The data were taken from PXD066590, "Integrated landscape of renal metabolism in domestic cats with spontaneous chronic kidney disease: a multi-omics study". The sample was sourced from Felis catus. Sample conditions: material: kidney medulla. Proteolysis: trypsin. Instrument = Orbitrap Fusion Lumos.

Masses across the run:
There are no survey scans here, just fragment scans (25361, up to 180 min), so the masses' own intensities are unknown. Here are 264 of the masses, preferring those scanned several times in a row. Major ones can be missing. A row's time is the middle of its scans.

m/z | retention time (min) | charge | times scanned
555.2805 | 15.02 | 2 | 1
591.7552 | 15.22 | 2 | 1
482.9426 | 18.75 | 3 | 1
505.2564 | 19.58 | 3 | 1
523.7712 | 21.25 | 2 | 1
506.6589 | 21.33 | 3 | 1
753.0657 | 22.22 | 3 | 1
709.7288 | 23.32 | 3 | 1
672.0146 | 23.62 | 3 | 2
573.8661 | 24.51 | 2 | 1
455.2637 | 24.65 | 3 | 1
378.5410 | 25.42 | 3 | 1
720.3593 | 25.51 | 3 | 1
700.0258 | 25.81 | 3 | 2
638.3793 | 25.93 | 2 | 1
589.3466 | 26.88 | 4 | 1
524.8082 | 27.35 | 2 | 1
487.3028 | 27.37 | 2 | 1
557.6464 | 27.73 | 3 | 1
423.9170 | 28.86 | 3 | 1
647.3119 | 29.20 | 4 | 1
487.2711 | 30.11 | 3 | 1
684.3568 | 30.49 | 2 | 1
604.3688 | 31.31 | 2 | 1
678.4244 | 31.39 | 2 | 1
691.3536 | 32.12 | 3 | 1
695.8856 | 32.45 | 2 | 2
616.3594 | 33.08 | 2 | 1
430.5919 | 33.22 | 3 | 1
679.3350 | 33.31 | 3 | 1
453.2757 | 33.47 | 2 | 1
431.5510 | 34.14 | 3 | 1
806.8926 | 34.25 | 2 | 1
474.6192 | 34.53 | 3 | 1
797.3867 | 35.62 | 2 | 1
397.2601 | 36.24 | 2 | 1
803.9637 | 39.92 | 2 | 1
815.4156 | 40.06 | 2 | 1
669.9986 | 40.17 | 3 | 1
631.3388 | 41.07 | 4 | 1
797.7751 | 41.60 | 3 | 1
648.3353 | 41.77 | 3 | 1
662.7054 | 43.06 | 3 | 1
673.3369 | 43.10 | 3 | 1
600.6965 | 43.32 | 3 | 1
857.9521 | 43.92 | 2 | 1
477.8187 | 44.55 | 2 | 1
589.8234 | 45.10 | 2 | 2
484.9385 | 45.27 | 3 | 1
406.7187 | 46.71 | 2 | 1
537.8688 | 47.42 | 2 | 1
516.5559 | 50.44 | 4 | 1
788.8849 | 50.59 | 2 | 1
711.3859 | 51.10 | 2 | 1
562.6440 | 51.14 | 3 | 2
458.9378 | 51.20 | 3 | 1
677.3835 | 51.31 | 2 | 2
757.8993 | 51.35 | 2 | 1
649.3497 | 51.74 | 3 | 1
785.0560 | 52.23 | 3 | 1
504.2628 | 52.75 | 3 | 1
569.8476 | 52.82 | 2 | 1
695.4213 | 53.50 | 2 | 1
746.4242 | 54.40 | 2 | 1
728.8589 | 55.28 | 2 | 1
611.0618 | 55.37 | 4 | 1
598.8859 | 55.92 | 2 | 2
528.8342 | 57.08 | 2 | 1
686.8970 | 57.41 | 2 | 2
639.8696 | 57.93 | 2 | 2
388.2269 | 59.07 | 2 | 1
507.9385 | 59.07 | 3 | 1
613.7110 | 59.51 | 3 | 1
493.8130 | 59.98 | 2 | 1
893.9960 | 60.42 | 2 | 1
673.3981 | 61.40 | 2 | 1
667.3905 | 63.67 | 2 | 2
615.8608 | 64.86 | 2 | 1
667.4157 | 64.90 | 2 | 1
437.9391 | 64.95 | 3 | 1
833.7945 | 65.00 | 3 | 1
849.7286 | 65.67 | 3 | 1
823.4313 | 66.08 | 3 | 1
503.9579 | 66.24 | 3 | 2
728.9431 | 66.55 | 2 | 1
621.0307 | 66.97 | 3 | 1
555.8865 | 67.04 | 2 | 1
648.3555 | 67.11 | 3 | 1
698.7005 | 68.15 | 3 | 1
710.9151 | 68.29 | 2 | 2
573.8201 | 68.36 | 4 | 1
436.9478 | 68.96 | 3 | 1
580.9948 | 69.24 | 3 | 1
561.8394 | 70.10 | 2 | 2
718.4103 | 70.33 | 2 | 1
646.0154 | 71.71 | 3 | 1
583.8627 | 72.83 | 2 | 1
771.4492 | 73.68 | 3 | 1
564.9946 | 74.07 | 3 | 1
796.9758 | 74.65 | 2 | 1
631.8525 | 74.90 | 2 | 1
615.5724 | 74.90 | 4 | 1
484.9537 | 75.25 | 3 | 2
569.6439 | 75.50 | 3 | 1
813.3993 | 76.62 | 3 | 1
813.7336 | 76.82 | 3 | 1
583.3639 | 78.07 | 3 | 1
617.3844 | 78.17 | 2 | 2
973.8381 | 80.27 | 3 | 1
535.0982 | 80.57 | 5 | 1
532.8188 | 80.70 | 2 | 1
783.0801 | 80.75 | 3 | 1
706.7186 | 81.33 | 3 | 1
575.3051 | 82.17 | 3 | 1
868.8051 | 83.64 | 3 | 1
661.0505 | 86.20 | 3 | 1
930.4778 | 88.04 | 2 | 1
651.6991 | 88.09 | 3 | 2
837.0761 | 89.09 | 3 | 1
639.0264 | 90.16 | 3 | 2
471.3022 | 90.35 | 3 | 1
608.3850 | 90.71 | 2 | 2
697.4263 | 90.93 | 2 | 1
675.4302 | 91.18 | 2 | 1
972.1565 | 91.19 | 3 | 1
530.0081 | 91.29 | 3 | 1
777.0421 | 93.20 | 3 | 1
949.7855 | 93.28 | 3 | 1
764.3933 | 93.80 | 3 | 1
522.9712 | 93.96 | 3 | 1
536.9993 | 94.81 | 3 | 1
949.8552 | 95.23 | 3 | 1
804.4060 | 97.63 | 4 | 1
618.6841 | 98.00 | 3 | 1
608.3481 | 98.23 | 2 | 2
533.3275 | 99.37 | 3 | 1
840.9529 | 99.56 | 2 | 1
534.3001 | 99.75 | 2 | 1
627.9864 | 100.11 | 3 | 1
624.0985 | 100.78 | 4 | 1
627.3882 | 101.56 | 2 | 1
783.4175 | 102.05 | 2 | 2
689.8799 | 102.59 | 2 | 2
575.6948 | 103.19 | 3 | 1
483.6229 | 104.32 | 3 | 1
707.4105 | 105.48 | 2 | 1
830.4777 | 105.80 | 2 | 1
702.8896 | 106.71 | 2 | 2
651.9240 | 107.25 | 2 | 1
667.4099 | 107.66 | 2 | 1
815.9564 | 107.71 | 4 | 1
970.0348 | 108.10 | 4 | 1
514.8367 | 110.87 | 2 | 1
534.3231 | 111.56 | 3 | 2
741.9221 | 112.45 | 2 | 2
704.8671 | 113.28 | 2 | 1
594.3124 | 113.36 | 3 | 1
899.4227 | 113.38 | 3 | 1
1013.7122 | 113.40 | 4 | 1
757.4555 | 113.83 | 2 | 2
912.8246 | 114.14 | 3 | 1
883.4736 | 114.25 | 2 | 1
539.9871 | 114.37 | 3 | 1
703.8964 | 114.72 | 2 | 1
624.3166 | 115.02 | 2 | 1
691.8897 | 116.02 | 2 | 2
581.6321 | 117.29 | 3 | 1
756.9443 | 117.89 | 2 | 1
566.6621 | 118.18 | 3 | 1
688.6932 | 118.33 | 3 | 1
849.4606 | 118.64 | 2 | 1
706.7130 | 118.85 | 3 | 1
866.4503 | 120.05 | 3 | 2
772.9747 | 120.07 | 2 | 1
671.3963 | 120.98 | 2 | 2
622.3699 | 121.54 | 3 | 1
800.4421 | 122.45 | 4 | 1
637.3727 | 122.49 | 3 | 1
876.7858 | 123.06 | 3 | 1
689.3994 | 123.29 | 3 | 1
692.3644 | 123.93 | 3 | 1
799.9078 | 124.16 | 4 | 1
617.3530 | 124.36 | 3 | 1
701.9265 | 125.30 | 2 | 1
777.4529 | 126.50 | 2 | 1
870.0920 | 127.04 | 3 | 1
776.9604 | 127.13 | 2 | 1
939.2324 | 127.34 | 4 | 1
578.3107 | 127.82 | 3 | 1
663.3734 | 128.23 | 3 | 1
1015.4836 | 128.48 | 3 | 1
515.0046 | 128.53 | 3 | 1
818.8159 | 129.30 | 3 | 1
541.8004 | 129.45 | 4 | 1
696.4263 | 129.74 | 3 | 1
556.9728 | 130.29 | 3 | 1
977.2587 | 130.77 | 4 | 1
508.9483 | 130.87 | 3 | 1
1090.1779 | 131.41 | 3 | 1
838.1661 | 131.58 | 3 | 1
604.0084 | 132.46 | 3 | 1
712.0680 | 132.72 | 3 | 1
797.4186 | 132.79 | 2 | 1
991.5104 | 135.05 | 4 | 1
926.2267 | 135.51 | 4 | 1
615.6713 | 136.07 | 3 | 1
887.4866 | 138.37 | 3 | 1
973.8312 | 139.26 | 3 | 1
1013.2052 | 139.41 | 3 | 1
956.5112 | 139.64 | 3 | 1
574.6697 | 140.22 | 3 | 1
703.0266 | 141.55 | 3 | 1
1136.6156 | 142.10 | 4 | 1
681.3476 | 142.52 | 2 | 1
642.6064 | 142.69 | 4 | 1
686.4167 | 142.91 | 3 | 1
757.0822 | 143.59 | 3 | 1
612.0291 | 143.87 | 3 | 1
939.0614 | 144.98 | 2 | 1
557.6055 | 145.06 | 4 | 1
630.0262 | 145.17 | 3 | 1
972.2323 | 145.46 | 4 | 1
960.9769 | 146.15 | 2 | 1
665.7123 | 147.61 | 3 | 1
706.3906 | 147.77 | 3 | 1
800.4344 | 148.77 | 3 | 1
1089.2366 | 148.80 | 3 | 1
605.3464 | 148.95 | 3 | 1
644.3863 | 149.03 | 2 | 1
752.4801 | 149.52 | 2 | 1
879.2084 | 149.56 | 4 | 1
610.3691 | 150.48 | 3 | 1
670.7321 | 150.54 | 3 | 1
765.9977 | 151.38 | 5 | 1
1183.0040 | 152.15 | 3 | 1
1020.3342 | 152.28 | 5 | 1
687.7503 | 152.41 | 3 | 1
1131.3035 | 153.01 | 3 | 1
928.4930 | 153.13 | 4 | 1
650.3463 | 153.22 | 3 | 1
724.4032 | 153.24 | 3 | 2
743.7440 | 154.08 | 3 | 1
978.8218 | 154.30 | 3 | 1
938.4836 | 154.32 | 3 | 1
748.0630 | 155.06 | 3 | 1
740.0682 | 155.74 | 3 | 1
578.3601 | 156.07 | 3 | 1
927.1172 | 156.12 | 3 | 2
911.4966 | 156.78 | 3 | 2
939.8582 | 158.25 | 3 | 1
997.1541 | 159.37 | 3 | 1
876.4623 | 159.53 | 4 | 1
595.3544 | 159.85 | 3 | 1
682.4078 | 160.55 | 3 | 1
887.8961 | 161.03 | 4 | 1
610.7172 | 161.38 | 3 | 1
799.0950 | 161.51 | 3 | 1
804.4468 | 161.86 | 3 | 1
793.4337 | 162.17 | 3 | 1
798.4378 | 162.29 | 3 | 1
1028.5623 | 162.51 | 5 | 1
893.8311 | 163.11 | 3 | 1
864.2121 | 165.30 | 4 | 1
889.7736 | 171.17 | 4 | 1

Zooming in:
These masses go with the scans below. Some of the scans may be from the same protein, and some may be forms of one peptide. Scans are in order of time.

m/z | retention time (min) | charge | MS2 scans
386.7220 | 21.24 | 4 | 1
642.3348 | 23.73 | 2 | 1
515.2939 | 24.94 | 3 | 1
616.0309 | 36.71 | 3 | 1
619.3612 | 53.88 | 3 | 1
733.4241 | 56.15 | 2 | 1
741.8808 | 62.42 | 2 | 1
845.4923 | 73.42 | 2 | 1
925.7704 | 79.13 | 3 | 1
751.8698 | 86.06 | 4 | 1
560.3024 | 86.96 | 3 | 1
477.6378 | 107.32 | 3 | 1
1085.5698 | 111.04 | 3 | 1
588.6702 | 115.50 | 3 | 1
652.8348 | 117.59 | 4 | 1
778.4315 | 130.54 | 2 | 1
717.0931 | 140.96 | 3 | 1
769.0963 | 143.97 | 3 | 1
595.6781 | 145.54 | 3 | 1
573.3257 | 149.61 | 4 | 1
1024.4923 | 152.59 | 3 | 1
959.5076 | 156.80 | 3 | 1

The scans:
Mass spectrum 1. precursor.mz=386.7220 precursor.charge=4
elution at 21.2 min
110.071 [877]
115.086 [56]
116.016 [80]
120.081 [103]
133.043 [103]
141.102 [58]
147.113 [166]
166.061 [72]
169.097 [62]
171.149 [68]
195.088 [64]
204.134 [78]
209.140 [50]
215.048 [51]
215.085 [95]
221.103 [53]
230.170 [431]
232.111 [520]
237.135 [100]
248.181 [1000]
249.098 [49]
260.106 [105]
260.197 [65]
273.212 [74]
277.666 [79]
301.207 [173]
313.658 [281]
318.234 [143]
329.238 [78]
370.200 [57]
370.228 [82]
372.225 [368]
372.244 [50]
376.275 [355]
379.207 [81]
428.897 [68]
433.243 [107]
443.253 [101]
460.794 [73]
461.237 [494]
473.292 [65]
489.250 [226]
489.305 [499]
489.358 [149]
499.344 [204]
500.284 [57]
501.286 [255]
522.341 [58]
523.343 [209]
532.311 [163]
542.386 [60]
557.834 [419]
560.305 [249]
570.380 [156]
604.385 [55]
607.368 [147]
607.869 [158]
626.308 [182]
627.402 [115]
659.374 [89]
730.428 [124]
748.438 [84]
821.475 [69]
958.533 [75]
Proposed sequence: [TMT6plex]-AC[Carbamidomethyl]VVHGSDLK[TMT6plex]
Certainty: 0.99
Peak identities: 110.071 = imm(H), 461.237 = b2, 230.170 = intact tag, 376.275 = y1, 560.305 = b3, 301.207 = b1, 532.311 = a3, 489.358 = y2, 730.428 = y5-H2O, 433.243 = a2, 133.043 = imm(C(cam)), 443.253 = y6^2+, 659.374 = b4, 748.438 = y5, 273.212 = a1, 604.385 = y3

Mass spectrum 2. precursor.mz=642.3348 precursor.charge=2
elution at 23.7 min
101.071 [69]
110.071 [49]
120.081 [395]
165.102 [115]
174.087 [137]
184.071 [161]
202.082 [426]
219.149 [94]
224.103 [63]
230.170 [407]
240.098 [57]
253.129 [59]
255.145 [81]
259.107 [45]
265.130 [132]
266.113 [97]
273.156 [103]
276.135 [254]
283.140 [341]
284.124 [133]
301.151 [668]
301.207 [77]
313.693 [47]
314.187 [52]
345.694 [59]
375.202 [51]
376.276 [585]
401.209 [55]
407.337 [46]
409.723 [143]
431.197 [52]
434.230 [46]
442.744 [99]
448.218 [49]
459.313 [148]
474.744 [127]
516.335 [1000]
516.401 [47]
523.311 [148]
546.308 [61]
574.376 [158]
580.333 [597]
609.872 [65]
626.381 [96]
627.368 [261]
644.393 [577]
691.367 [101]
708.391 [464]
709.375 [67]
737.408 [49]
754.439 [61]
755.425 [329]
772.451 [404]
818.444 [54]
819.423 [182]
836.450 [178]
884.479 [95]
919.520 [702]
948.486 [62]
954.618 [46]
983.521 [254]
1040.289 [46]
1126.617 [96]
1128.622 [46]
Proposed sequence: NSVFQQGM[Oxidation]K[TMT6plex]
Certainty: 0.99
Peak identities: 516.335 = y3-CH4SO, 919.520 = y6-CH4SO, 301.151 = b3, 580.333 = y3, 376.276 = y1, 644.393 = y4-CH4SO, 708.391 = y4, 202.082 = b2, 230.170 = intact tag, 772.451 = y5-CH4SO, 120.081 = imm(F), 283.140 = b3-H2O, 983.521 = y6, 276.135 = int. FQ, 819.423 = y5-NH3, 836.450 = y5, 184.071 = b2-H2O, 459.313 = y2-CH4SO, 523.311 = y2, 174.087 = a2, 284.124 = b3-NH3, 273.156 = a3, 691.367 = y4-NH3, 101.071 = imm(Q), 431.197 = b4-NH3, 375.202 = int. VFQ, 448.218 = b4

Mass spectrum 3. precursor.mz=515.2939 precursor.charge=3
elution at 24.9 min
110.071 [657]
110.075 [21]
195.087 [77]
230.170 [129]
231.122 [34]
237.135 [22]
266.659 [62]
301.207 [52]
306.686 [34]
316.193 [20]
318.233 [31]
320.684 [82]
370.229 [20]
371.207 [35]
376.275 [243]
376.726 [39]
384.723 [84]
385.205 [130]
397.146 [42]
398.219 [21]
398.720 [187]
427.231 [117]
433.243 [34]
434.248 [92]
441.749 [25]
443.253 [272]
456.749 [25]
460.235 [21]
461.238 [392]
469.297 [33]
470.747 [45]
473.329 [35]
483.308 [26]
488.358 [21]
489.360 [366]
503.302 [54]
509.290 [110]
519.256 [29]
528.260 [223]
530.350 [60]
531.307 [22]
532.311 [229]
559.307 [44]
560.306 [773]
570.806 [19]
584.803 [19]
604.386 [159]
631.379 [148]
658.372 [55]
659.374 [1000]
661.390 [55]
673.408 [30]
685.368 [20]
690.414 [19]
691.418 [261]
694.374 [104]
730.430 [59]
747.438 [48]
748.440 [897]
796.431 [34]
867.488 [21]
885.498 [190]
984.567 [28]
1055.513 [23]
The same neutral mass as scan 1, at another charge, but 4 min later. Shared peaks include that scan's b2, b3, b4, y1, y2, y3, y5 and y6^2+.
Proposed sequence: [TMT6plex]-AC[Carbamidomethyl]VVHGSDLK[TMT6plex]
Certainty: 0.99
Peak identities: 659.374 = b4, 748.440 = y5, 560.306 = b3, 110.071 = imm(H), 461.238 = b2, 489.360 = y2, 443.253 = y6^2+, 691.418 = y4, 376.275 = y1, 532.311 = a3, 528.260 = b8^2+, 885.498 = y6, 398.720 = b5^2+, 604.386 = y3, 631.379 = a4, 230.170 = intact tag, 427.231 = b6^2+, 509.290 = precursor-H2O^3+, 434.248 = y6-H2O^2+, 195.087 = int. HG, 730.430 = y5-H2O, 301.207 = b1, 470.747 = b7^2+, 397.146 = int. HGSD, 796.431 = b5, 433.243 = a2, 673.408 = y4-H2O, 519.256 = b8-H2O^2+, 984.567 = y7, 1055.513 = b8, 237.135 = int. VH, 867.488 = y6-H2O, 584.803 = b9^2+

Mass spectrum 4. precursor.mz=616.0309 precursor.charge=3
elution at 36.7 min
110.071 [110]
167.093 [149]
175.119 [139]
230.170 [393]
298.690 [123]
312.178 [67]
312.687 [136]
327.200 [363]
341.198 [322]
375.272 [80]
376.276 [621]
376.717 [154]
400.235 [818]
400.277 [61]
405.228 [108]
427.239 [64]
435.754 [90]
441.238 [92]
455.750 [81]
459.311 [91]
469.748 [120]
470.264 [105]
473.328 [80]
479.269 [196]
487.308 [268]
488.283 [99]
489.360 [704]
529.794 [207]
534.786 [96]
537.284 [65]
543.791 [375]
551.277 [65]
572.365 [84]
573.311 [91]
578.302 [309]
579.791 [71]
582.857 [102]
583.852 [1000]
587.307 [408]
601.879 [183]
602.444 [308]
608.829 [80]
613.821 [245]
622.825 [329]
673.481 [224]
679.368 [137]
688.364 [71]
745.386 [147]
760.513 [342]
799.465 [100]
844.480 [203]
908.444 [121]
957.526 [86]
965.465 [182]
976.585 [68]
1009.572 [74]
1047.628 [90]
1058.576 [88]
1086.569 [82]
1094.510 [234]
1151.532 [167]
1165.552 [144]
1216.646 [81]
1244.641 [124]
Proposed sequence: [TMT6plex]-RAVAGDASESALLK[TMT6plex]
Certainty: 0.99
Peak identities: 400.235 = b6^2+, 489.360 = y2, 376.276 = y1, 587.307 = b10^2+, 230.170 = intact tag, 543.791 = b9^2+, 760.513 = y5, 622.825 = b11^2+, 578.302 = b10-H2O^2+, 602.444 = y3, 613.821 = b11-H2O^2+, 673.481 = y4, 479.269 = b8^2+, 679.368 = b12^2+, 1244.641 = b11, 470.264 = b8-H2O^2+, 799.465 = b6, 534.786 = b9-H2O^2+, 573.311 = y9-NH3^2+, 1047.628 = y8, 435.754 = b7^2+, 1058.576 = a9, 957.526 = b8, 1086.569 = b9, 1216.646 = a11, 976.585 = y7, 427.239 = b7-NH3^2+

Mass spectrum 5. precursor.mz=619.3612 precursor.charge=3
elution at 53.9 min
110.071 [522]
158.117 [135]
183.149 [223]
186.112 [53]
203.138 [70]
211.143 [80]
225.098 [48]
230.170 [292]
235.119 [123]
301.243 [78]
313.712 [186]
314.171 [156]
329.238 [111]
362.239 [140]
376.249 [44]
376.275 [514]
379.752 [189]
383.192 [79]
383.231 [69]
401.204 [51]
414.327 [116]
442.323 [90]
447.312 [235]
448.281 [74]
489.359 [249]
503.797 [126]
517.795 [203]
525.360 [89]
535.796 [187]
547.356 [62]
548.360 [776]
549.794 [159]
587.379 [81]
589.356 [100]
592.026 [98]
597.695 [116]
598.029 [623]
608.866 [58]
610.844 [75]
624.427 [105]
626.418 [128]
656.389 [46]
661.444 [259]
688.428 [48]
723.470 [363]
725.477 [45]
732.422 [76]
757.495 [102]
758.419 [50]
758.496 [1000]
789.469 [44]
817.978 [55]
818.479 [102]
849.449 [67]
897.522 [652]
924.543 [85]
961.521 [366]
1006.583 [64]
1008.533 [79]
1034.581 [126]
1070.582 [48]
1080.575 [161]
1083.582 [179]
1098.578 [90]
Proposed sequence: [TMT6plex]-VIM[Oxidation]VTGDHPITAK[TMT6plex]
Certainty: 0.99
Peak identities: 758.496 = y5, 548.360 = y3, 897.522 = b7-CH4SO, 598.029 = precursor-CH4SO^3+, 110.071 = imm(H), 376.275 = y1, 961.521 = b7, 230.170 = intact tag, 661.444 = y4, 447.312 = y2, 183.149 = int. PI-CO, 379.752 = y5^2+, 1080.575 = b8-H2O, 549.794 = b8^2+, 1034.581 = b8-CH4SO, 235.119 = int. HP, 414.327 = a2, 329.238 = b1, 624.427 = b4-CH4SO, 589.356 = b3, 442.323 = b2, 1098.578 = b8, 525.360 = b3-CH4SO, 211.143 = int. PI, 301.243 = a1, 448.281 = y6^2+, 383.231 = int. PITA, 688.428 = b4, 1070.582 = a8, 725.477 = b5-CH4SO, 789.469 = b5

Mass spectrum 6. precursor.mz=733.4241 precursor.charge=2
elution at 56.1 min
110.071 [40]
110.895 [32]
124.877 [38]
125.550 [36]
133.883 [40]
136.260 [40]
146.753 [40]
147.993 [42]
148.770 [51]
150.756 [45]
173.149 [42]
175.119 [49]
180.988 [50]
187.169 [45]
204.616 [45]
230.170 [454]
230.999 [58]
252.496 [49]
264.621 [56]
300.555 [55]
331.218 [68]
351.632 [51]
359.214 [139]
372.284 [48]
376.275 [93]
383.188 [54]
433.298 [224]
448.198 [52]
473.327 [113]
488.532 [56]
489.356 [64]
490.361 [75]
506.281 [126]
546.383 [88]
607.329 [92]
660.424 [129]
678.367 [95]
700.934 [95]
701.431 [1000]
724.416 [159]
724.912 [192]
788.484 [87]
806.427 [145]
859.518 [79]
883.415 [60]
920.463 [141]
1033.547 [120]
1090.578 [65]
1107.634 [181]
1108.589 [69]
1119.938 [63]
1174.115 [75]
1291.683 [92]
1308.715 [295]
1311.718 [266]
Proposed sequence: [TMT6plex]-EFTAQNLGK[TMT6plex]
Certainty: 0.99
Peak identities: 230.170 = intact tag, 433.298 = y2, 724.912 = precursor-NH3^2+, 1107.634 = y8, 724.416 = precursor-H2O^2+, 806.427 = b5, 920.463 = b6, 359.214 = b1, 660.424 = y4, 506.281 = b2, 1033.547 = b7, 678.367 = b4, 376.275 = y1, 607.329 = b3, 546.383 = y3, 788.484 = y5, 859.518 = y6, 331.218 = a1, 1090.578 = b8

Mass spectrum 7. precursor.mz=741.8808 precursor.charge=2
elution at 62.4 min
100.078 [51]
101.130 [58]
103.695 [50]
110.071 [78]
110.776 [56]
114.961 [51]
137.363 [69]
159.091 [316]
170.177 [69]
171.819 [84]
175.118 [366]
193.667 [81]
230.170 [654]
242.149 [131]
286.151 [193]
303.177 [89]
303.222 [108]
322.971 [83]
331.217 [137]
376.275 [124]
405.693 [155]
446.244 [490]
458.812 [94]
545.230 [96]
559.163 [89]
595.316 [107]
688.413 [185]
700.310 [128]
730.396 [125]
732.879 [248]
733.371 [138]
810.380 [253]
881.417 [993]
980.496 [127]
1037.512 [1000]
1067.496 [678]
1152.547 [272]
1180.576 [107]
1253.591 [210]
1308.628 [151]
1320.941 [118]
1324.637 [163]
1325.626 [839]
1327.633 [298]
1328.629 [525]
Proposed sequence: [TMT6plex]-TDGSYGAWIQR
Certainty: 0.99
Peak identities: 1037.512 = y9, 881.417 = b7, 1067.496 = b8, 230.170 = intact tag, 446.244 = b2, 175.118 = y1, 159.091 = imm(W), 1152.547 = y10, 810.380 = b6, 732.879 = precursor-H2O^2+, 286.151 = y2-NH3, 1308.628 = b10, 733.371 = precursor-NH3^2+, 331.217 = b1, 242.149 = int. IQ, 980.496 = y8, 730.396 = y6, 303.222 = a1, 1180.576 = b9, 303.177 = y2

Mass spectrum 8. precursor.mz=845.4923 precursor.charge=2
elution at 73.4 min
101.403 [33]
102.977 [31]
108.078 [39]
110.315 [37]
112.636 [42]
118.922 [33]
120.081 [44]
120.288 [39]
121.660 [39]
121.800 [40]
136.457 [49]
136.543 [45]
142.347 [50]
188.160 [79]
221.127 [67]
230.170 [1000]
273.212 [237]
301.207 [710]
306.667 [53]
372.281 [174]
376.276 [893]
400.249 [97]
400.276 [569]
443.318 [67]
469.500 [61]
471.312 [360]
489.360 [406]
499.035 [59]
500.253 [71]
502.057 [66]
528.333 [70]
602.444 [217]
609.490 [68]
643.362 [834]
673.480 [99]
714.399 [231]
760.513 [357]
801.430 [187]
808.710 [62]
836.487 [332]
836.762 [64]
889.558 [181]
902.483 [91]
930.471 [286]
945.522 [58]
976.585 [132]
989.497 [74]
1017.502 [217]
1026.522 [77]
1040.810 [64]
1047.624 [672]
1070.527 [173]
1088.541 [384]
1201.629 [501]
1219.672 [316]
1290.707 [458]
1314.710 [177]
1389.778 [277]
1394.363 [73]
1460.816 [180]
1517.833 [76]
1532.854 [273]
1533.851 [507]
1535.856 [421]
Relative to scan 4, the neutral mass is about 156.10 Da lighter. Recurring here: scan 4's y1, y2, y3, y4, y5, y7 and y8. Moved by the same mass: scan 4's b6 to 643.362 (b5 here), b8 to 801.430 (b7 here), b9 to 930.471 (b8 here), b11 to 1088.541 (b10 here).
Proposed sequence: [TMT6plex]-AVAGDASESALLK[TMT6plex]
Certainty: 0.99
Peak identities: 230.170 = intact tag, 376.276 = y1, 643.362 = b5, 301.207 = b1, 1047.624 = y8, 400.276 = b2, 1201.629 = b11, 1290.707 = y11, 489.360 = y2, 1088.541 = b10, 471.312 = b3, 760.513 = y5, 836.487 = precursor-H2O^2+, 1219.672 = y10, 930.471 = b8, 1389.778 = y12, 273.212 = a1, 714.399 = b6, 1017.502 = b9, 602.444 = y3, 801.430 = b7, 889.558 = y6, 1314.710 = b12, 372.281 = a2, 1070.527 = b10-H2O, 976.585 = y7, 673.480 = y4, 902.483 = a8, 528.333 = b4, 443.318 = a3

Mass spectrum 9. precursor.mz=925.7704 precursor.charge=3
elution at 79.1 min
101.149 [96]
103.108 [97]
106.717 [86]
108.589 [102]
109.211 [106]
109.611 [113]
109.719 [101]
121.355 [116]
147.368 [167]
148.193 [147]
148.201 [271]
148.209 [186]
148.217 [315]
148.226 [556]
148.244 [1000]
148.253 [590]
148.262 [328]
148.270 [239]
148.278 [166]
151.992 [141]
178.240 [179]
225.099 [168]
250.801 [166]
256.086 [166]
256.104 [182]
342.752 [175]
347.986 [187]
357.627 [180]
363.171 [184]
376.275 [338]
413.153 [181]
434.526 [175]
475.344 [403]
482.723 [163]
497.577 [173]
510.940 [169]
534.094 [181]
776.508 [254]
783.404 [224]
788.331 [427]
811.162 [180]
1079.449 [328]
Proposed sequence: SHRYEDQYPDSTEEDFTSLVK[TMT6plex]
Certainty: 0.90
Peak identities: 788.331 = b6, 475.344 = y2, 376.275 = y1, 1079.449 = b8, 776.508 = y5, 225.099 = b2

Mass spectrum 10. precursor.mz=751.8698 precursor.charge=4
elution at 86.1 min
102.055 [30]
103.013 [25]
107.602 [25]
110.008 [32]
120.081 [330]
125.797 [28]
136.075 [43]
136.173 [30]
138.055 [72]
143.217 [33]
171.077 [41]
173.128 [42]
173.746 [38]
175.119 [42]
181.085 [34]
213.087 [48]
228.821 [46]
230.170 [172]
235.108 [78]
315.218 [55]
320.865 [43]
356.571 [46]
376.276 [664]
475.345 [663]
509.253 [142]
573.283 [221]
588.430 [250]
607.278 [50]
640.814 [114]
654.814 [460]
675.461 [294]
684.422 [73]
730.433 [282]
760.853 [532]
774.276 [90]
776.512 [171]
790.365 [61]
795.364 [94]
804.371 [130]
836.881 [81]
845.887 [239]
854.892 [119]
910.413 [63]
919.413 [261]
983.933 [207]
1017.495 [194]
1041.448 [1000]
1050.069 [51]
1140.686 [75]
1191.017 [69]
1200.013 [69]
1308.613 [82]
Compared with scan 9, the neutral mass is about 229.16 Da heavier. The peaks in common include scan 9's y1, y2 and y5. Shifted by that mass: scan 9's b6 to 1017.495, b8 to 1308.613.
Proposed sequence: [TMT6plex]-SHRYEDQYPDSTEEDFTSLVK[TMT6plex]
Certainty: 0.99
Peak identities: 1041.448 = b15^2+, 376.276 = y1, 475.345 = y2, 760.853 = b10^2+, 654.814 = b8^2+, 120.081 = imm(F), 675.461 = y4, 919.413 = b13^2+, 588.430 = y3, 845.887 = b12-H2O^2+, 573.283 = b7^2+, 983.933 = b14^2+, 1017.495 = b6, 230.170 = intact tag, 776.512 = y5, 509.253 = b6^2+, 804.371 = b11^2+, 854.892 = b12^2+, 795.364 = b11-H2O^2+, 1308.613 = b8, 1200.013 = b18-H2O^2+, 910.413 = b13-H2O^2+, 213.087 = int. PD, 136.075 = imm(Y), 102.055 = imm(E)

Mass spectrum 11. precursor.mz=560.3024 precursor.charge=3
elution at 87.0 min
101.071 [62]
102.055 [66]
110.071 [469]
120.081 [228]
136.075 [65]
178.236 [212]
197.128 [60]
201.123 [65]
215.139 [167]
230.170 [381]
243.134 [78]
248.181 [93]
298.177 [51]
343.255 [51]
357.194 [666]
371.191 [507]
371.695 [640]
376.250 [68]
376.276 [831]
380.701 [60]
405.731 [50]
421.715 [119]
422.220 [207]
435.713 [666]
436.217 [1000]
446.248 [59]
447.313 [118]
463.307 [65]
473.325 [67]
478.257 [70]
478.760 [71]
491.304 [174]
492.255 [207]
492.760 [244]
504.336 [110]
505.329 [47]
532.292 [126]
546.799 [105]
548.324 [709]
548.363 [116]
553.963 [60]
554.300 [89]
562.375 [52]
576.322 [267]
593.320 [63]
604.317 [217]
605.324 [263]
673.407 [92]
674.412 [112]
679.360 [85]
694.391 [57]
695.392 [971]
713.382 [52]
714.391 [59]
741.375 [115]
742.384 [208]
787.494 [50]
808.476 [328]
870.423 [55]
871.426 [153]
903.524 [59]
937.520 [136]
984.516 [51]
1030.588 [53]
Proposed sequence: none found

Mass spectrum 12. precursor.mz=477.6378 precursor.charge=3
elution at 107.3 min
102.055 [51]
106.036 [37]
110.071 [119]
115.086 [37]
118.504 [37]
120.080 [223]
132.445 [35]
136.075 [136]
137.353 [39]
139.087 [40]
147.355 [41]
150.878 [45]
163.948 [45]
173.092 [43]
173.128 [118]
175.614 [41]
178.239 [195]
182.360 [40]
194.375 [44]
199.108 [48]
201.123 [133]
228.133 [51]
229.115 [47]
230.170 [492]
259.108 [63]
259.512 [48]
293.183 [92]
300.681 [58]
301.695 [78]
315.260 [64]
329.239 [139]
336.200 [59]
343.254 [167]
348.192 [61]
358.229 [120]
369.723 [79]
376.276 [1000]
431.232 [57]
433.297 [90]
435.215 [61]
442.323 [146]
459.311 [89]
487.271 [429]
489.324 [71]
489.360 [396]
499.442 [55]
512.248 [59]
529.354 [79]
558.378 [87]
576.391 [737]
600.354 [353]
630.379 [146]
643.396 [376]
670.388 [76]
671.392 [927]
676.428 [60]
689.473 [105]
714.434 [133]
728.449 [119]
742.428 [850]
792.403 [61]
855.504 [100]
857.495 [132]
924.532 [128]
Proposed sequence: [TMT6plex]-QELAALSLK[TMT6plex]
Certainty: 0.99
Peak identities: 376.276 = y1, 671.392 = b4, 742.428 = b5, 576.391 = y3, 230.170 = intact tag, 487.271 = b2, 489.360 = y2, 643.396 = a4, 600.354 = b3, 201.123 = int. LS, 714.434 = a5, 924.532 = b7-H2O, 358.229 = b1, 173.128 = int. LS-CO, 689.473 = y4, 558.378 = y3-H2O, 102.055 = imm(E)

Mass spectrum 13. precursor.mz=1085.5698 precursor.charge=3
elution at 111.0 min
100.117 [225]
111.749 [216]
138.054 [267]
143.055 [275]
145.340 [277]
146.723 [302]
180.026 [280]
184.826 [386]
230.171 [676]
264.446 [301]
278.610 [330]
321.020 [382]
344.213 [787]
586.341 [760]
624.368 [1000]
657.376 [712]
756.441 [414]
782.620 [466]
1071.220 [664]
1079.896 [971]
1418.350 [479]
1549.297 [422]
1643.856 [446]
Proposed sequence: [TMT6plex]-NLEAVETLGSTSTIC[Carbamidomethyl]SDK[TMT6plex]TGTLTQNR
Certainty: 0.60
Alternatives: another sequence or form (prob. 0.40)
Peak identities: 624.368 = y9^2+, 1079.896 = precursor-NH3^3+, 344.213 = b1, 586.341 = b3, 657.376 = b4, 230.171 = intact tag, 756.441 = b5

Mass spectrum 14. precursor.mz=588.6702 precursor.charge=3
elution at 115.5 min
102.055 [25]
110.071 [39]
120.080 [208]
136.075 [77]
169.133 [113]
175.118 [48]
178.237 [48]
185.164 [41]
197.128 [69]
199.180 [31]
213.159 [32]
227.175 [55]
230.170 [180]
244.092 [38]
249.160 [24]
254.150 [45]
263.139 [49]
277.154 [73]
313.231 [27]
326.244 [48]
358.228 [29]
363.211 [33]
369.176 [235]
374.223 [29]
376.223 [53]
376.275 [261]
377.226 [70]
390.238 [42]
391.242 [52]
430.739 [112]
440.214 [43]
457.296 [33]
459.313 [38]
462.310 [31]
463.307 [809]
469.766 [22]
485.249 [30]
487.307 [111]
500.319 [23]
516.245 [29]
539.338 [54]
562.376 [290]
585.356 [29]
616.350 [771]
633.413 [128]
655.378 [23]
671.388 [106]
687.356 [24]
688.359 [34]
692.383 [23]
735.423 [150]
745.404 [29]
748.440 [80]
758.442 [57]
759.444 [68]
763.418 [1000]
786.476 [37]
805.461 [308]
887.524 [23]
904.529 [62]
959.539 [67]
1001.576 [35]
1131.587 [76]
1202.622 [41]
Proposed sequence: [TMT6plex]-GSLEFPVGDAVSK[TMT6plex]
Certainty: 0.99
Peak identities: 763.418 = b5, 463.307 = y2, 616.350 = b4, 805.461 = y6, 562.376 = y3, 376.275 = y1, 369.176 = int. PVGD, 120.080 = imm(F), 230.170 = intact tag, 735.423 = a5, 633.413 = y4, 169.133 = int. PV-CO, 487.307 = b3, 748.440 = y5, 1131.587 = b9, 197.128 = int. PV, 959.539 = b7, 904.529 = y7, 254.150 = int. PVG, 440.214 = int. PVGDA, 1202.622 = b10, 244.092 = int. GDA, 459.313 = a3, 1001.576 = y8, 745.404 = b5-H2O, 374.223 = b2, 102.055 = imm(E)

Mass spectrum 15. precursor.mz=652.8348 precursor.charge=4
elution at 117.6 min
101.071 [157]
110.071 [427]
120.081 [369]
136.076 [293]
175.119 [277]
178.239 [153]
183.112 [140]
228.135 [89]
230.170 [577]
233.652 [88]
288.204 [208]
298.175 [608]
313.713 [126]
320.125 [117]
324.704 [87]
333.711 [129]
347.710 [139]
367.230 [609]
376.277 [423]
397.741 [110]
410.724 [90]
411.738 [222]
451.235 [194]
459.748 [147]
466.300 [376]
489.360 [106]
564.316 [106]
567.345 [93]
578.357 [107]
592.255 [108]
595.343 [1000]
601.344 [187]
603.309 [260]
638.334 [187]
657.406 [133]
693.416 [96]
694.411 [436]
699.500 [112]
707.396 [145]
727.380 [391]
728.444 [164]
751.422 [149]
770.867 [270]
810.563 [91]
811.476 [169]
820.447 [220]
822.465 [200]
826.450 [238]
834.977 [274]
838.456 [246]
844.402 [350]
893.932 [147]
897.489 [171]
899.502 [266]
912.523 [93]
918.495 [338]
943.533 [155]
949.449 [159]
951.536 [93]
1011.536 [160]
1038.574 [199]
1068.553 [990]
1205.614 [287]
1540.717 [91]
Proposed sequence: [TMT6plex]-HVEVQVFGDYHGNAVYLFER
Certainty: 0.99
Peak identities: 595.343 = b3, 1068.553 = y9, 367.230 = b1, 298.175 = b3^2+, 230.170 = intact tag, 694.411 = b4, 110.071 = imm(H), 727.380 = y5, 466.300 = b2, 120.081 = imm(F), 844.402 = y14^2+, 136.076 = imm(Y), 1205.614 = y10, 175.119 = y1, 770.867 = y13^2+, 603.309 = y10^2+, 826.450 = y6, 411.738 = b5^2+, 822.465 = b5, 451.235 = y3, 897.489 = y7, 1011.536 = y8, 949.449 = y16-NH3^2+, 101.071 = imm(Q), 893.932 = y15^2+, 347.710 = b4^2+, 320.125 = int. FGD, 564.316 = y4, 567.345 = a3, 1540.717 = y13, 228.135 = int. VQ, 233.652 = b2^2+

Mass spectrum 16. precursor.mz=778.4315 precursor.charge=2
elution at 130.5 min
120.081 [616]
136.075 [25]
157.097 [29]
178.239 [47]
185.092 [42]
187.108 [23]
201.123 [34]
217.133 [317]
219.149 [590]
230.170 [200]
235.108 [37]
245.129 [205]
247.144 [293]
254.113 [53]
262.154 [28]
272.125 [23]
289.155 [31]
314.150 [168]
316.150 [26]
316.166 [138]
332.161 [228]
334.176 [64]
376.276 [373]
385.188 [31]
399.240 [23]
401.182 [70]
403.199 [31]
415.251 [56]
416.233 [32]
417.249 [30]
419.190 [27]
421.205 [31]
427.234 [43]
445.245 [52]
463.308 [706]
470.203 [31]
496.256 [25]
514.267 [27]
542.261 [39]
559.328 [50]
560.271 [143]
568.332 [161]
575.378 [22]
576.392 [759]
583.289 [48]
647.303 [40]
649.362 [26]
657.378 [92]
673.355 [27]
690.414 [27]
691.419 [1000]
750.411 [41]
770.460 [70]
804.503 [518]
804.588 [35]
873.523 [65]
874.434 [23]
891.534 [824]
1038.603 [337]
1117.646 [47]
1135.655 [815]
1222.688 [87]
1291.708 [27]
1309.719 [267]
Proposed sequence: FVSSPFSLDLSK[TMT6plex]
Certainty: 0.99
Peak identities: 691.419 = y4, 891.534 = y6, 1135.655 = y8, 576.392 = y3, 463.308 = y2, 120.081 = imm(F), 219.149 = a2, 804.503 = y5, 376.276 = y1, 1038.603 = y7, 217.133 = int. PF-CO, 247.144 = b2, 1309.719 = y10, 332.161 = int. SPF, 245.129 = int. PF, 230.170 = intact tag, 314.150 = int. SPF-H2O, 568.332 = y8^2+, 560.271 = int. PFSLD, 316.166 = b3-H2O, 1222.688 = y9, 873.523 = y6-H2O, 334.176 = b3, 254.113 = int. SSP-H2O, 445.245 = int. PFSL, 559.328 = y8-H2O^2+, 1117.646 = y8-H2O, 185.092 = int. SP, 235.108 = int. FS, 201.123 = int. SL, 421.205 = b4, 403.199 = b4-H2O, 157.097 = int. SP-CO, 673.355 = int. PFSLDL, 419.190 = int. SSPF, 1291.708 = y10-H2O, 316.150 = int. SLD, 187.108 = int. VS, 272.125 = int. SSP

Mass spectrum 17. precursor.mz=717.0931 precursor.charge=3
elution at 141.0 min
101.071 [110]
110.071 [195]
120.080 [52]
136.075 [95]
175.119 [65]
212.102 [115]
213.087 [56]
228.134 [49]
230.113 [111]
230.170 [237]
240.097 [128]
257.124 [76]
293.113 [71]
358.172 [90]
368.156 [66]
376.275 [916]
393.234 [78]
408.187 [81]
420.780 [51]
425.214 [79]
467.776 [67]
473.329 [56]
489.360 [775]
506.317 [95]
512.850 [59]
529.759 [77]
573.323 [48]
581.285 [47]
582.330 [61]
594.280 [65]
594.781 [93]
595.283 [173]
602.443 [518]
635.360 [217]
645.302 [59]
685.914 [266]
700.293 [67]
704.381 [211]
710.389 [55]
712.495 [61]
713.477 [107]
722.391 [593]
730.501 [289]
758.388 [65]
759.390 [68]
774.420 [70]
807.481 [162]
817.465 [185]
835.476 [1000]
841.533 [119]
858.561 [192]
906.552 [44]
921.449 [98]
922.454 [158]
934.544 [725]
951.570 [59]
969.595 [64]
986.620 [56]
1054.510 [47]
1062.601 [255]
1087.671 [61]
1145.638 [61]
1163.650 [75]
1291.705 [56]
Proposed sequence: [TMT6plex]-YLESLVQTQQQLIK[TMT6plex]
Certainty: 0.99
Peak identities: 835.476 = b5, 376.275 = y1, 489.360 = y2, 934.544 = b6, 722.391 = b4, 602.443 = y3, 730.501 = y4, 1062.601 = b7, 230.170 = intact tag, 635.360 = b3, 704.381 = b4-H2O, 858.561 = y5, 817.465 = b5-H2O, 807.481 = a5, 841.533 = y5-NH3, 212.102 = int. QT-H2O, 230.113 = int. QT, 101.071 = imm(Q), 713.477 = y4-NH3, 506.317 = b2, 136.075 = imm(Y), 358.172 = int. QTQ, 393.234 = b1, 257.124 = int. QQ, 1163.650 = b8, 969.595 = y6-NH3, 1145.638 = b8-H2O, 1087.671 = y7, 712.495 = y4-H2O, 986.620 = y6, 1291.705 = b9, 228.134 = int. VQ, 906.552 = a6

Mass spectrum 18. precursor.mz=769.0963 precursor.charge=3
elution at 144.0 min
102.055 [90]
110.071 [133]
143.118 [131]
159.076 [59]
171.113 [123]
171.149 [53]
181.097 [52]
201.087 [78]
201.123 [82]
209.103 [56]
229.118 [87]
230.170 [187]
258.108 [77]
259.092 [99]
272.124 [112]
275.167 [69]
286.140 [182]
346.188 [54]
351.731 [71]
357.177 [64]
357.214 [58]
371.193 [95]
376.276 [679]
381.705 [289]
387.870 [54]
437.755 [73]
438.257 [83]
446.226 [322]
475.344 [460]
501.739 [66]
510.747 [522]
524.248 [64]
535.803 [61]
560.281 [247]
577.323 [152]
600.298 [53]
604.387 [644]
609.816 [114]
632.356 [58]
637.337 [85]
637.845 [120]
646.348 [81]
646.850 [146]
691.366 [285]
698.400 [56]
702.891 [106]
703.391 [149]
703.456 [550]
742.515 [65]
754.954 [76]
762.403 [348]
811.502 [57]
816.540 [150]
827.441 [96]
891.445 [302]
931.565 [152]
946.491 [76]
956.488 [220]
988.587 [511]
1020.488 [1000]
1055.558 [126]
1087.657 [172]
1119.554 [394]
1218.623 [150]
Proposed sequence: [TMT6plex]-M[Oxidation]SINAEEVVVGDLVEVK[TMT6plex]
Certainty: 0.99
Peak identities: 1020.488 = b7, 376.276 = y1, 604.387 = y3, 703.456 = y4, 988.587 = y7, 475.344 = y2, 1119.554 = b8, 762.403 = b5, 446.226 = b2-H2O, 891.445 = b6, 691.366 = b4, 956.488 = b7-CH4SO, 230.170 = intact tag, 286.140 = int. GDL, 1087.657 = y8, 931.565 = y6, 577.323 = b3, 1218.623 = b9, 816.540 = y5, 1055.558 = b8-CH4SO, 272.124 = int. VGD, 259.092 = int. EE, 371.193 = int. VVGD, 102.055 = imm(E), 229.118 = int. EV, 201.123 = int. SI, 201.087 = int. AE, 698.400 = b5-CH4SO

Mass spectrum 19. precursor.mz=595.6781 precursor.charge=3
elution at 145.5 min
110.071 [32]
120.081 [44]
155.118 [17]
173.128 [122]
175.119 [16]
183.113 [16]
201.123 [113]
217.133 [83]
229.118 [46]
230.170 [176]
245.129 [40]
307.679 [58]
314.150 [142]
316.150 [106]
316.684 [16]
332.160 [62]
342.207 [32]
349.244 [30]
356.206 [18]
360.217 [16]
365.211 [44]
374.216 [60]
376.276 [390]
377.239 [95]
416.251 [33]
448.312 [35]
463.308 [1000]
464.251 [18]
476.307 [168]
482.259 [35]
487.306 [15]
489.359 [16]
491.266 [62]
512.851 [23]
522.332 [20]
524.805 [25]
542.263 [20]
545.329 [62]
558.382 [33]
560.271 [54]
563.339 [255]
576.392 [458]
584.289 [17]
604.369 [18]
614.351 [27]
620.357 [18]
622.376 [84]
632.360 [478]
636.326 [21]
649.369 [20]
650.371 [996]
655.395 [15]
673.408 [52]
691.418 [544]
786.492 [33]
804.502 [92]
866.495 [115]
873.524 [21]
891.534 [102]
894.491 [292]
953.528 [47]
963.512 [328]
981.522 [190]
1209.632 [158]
Relative to scan 16, the neutral mass is about 229.16 Da heavier. Shared peaks include that scan's y1, y2, y3, y4, y5 and y6. Moved by the same mass: that scan's b2 to 476.307, b3 to 563.339, b4 to 650.371.
Proposed sequence: [TMT6plex]-FVSSPFSLDLSK[TMT6plex]
Certainty: 0.99
Peak identities: 463.308 = y2, 650.371 = b4, 691.418 = y4, 632.360 = b4-H2O, 576.392 = y3, 376.276 = y1, 963.512 = b7-H2O, 894.491 = b6, 563.339 = b3, 981.522 = b7, 230.170 = intact tag, 476.307 = b2, 1209.632 = b9, 314.150 = int. SPF-H2O, 173.128 = int. SL-CO, 866.495 = a6, 201.123 = int. SL, 316.150 = int. SLD, 891.534 = y6, 377.239 = b1, 804.502 = y5, 622.376 = a4, 217.133 = int. PF-CO, 545.329 = b3-H2O, 332.160 = int. SPF, 560.271 = int. PFSLD, 673.408 = y4-H2O, 953.528 = a7, 229.118 = int. LD, 120.081 = imm(F), 245.129 = int. PF, 448.312 = a2, 786.492 = y5-H2O, 558.382 = y3-H2O, 349.244 = a1, 873.524 = y6-H2O, 183.113 = int. SL-H2O

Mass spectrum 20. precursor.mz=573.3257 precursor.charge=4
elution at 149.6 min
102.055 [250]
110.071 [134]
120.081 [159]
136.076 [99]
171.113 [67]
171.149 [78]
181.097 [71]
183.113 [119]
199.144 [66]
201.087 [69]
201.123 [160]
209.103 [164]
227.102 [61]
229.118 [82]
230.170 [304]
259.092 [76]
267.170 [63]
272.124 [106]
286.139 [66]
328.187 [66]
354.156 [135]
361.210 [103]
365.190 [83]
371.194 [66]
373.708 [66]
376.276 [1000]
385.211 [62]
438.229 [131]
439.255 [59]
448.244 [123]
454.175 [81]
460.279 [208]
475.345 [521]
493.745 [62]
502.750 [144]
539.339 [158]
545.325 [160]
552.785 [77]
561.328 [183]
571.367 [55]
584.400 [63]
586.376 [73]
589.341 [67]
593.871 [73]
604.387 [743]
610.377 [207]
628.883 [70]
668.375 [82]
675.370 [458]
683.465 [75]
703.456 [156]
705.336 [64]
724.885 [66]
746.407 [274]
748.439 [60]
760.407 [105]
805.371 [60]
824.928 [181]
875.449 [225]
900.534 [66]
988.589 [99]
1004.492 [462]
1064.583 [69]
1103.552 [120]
Proposed sequence: [TMT6plex]-MSINAEEVVVGDLVEVK[TMT6plex] selected as M+1
Certainty: 0.99
Peak identities: 376.276 = y1, 604.387 = y3, 475.345 = y2, 1004.492 = b7, 675.370 = b4, 230.170 = intact tag, 746.407 = b5, 102.055 = imm(E), 875.449 = b6, 561.328 = b3, 201.123 = int. SI, 703.456 = y4, 448.244 = b2, 1103.552 = b8, 183.113 = int. SI-H2O, 272.124 = int. VGD, 361.210 = b1, 988.589 = y7, 229.118 = int. EV, 171.149 = int. VV-CO, 259.092 = int. EE, 593.871 = y9^2+, 586.376 = y3-H2O, 201.087 = int. AE, 371.194 = int. VVGD, 286.139 = int. GDL, 199.144 = int. VV, 328.187 = int. EVV, 385.211 = int. VGDL

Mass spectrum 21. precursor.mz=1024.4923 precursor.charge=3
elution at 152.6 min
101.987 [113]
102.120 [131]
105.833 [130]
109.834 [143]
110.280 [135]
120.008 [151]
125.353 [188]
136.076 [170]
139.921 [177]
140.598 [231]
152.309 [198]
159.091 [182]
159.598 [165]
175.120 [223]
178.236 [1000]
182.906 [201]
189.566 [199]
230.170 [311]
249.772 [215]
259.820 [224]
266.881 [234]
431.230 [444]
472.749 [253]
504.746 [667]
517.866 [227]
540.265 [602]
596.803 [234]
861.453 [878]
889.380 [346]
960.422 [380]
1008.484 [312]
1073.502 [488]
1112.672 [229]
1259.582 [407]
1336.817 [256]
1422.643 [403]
Proposed sequence: [TMT6plex]-STQDTVM[Oxidation]ALDALSAYWIASHTMEER
Certainty: 0.90
Peak identities: 861.453 = b6, 1073.502 = y9, 431.230 = int. VM[Oxidation]AL, 1259.582 = y10, 1422.643 = y11, 960.422 = y8, 889.380 = y7, 1008.484 = b7, 230.170 = intact tag, 175.120 = y1, 159.091 = imm(W), 136.076 = imm(Y)

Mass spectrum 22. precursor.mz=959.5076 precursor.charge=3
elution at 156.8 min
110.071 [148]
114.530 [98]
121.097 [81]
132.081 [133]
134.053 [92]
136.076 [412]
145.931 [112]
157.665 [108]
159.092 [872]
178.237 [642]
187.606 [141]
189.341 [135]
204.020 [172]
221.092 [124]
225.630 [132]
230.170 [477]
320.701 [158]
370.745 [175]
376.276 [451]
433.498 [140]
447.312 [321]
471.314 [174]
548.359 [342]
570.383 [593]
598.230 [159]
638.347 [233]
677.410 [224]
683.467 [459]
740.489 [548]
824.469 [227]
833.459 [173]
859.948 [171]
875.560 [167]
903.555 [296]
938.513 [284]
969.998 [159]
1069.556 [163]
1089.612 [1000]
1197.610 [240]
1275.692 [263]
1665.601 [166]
Proposed sequence: [TMT6plex]-GALVLGYEGWLAGYQMNFETAK[TMT6plex]
Certainty: 0.99
Peak identities: 1089.612 = b9, 159.092 = imm(W), 570.383 = b4, 740.489 = b6, 230.170 = intact tag, 683.467 = b5, 376.276 = y1, 136.076 = imm(Y), 548.359 = y3, 447.312 = y2, 903.555 = b7, 938.513 = y6, 1275.692 = b10, 1197.610 = y8, 824.469 = y5, 677.410 = y4, 471.314 = b3, 875.560 = a7, 1069.556 = y7, 221.092 = int. GY

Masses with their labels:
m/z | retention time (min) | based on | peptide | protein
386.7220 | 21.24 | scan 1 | [TMT6plex]-AC[Carbamidomethyl]VVHGSDLK[TMT6plex] | ATP1A1
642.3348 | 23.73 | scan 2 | NSVFQQGM[Oxidation]K[TMT6plex] | ATP1A1
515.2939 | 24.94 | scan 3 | [TMT6plex]-AC[Carbamidomethyl]VVHGSDLK[TMT6plex] | ATP1A1
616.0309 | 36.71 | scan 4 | [TMT6plex]-RAVAGDASESALLK[TMT6plex] | ATP1A1
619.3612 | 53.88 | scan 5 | [TMT6plex]-VIM[Oxidation]VTGDHPITAK[TMT6plex] | ATP1A1
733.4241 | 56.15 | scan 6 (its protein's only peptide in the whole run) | [TMT6plex]-EFTAQNLGK[TMT6plex] | EIF3H (rests on one peptide)
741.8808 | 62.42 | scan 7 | [TMT6plex]-TDGSYGAWIQR | C4a anaphylatoxin (A0ABI7YU38)
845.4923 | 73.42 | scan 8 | [TMT6plex]-AVAGDASESALLK[TMT6plex] | ATP1A1
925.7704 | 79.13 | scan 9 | SHRYEDQYPDSTEEDFTSLVK[TMT6plex] | SPP1
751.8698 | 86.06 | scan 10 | [TMT6plex]-SHRYEDQYPDSTEEDFTSLVK[TMT6plex] | SPP1
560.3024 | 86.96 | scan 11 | unknown | -
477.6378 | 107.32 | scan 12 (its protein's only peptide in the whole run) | [TMT6plex]-QELAALSLK[TMT6plex] | SUN2 (rests on one peptide)
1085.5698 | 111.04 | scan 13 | [TMT6plex]-NLEAVETLGSTSTIC[Carbamidomethyl]SDK[TMT6plex]TGTLTQNR (uncertain) | ATP1A1, if the peptide is right
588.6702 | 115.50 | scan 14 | [TMT6plex]-GSLEFPVGDAVSK[TMT6plex] | C4a anaphylatoxin (A0ABI7YU38)
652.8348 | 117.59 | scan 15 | [TMT6plex]-HVEVQVFGDYHGNAVYLFER | MCCC1
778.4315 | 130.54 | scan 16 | FVSSPFSLDLSK[TMT6plex] | C4a anaphylatoxin (A0ABI7YU38)
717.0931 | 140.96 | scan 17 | [TMT6plex]-YLESLVQTQQQLIK[TMT6plex] | SNX2
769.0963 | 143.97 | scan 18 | [TMT6plex]-M[Oxidation]SINAEEVVVGDLVEVK[TMT6plex] | ATP1A1
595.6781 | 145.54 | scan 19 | [TMT6plex]-FVSSPFSLDLSK[TMT6plex] | C4a anaphylatoxin (A0ABI7YU38)
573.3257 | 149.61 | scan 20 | [TMT6plex]-MSINAEEVVVGDLVEVK[TMT6plex] selected as M+1 | ATP1A1
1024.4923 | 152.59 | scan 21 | [TMT6plex]-STQDTVM[Oxidation]ALDALSAYWIASHTMEER | C4a anaphylatoxin (A0ABI7YU38)
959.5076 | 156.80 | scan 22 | [TMT6plex]-GALVLGYEGWLAGYQMNFETAK[TMT6plex] | VDAC2

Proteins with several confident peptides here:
- Scans 1, 2, 3, 4, 5, 8, 18 and 20: 6 peptides of Sodium/potassium-transporting ATPase subunit alpha (ATP1A1, A0ABI8A2Q4). These scans cover residues 208-224, 475-488, 643-655, 692-701 and 972-980 of its 1075 residues. Scan 13 may belong here too.
- Scans 7, 14, 16, 19 and 21: 4 peptides of C4a anaphylatoxin (A0ABI7YU38). These scans cover residues 467-478, 1021-1033, 1166-1176 and 1405-1429 of its 1848 residues.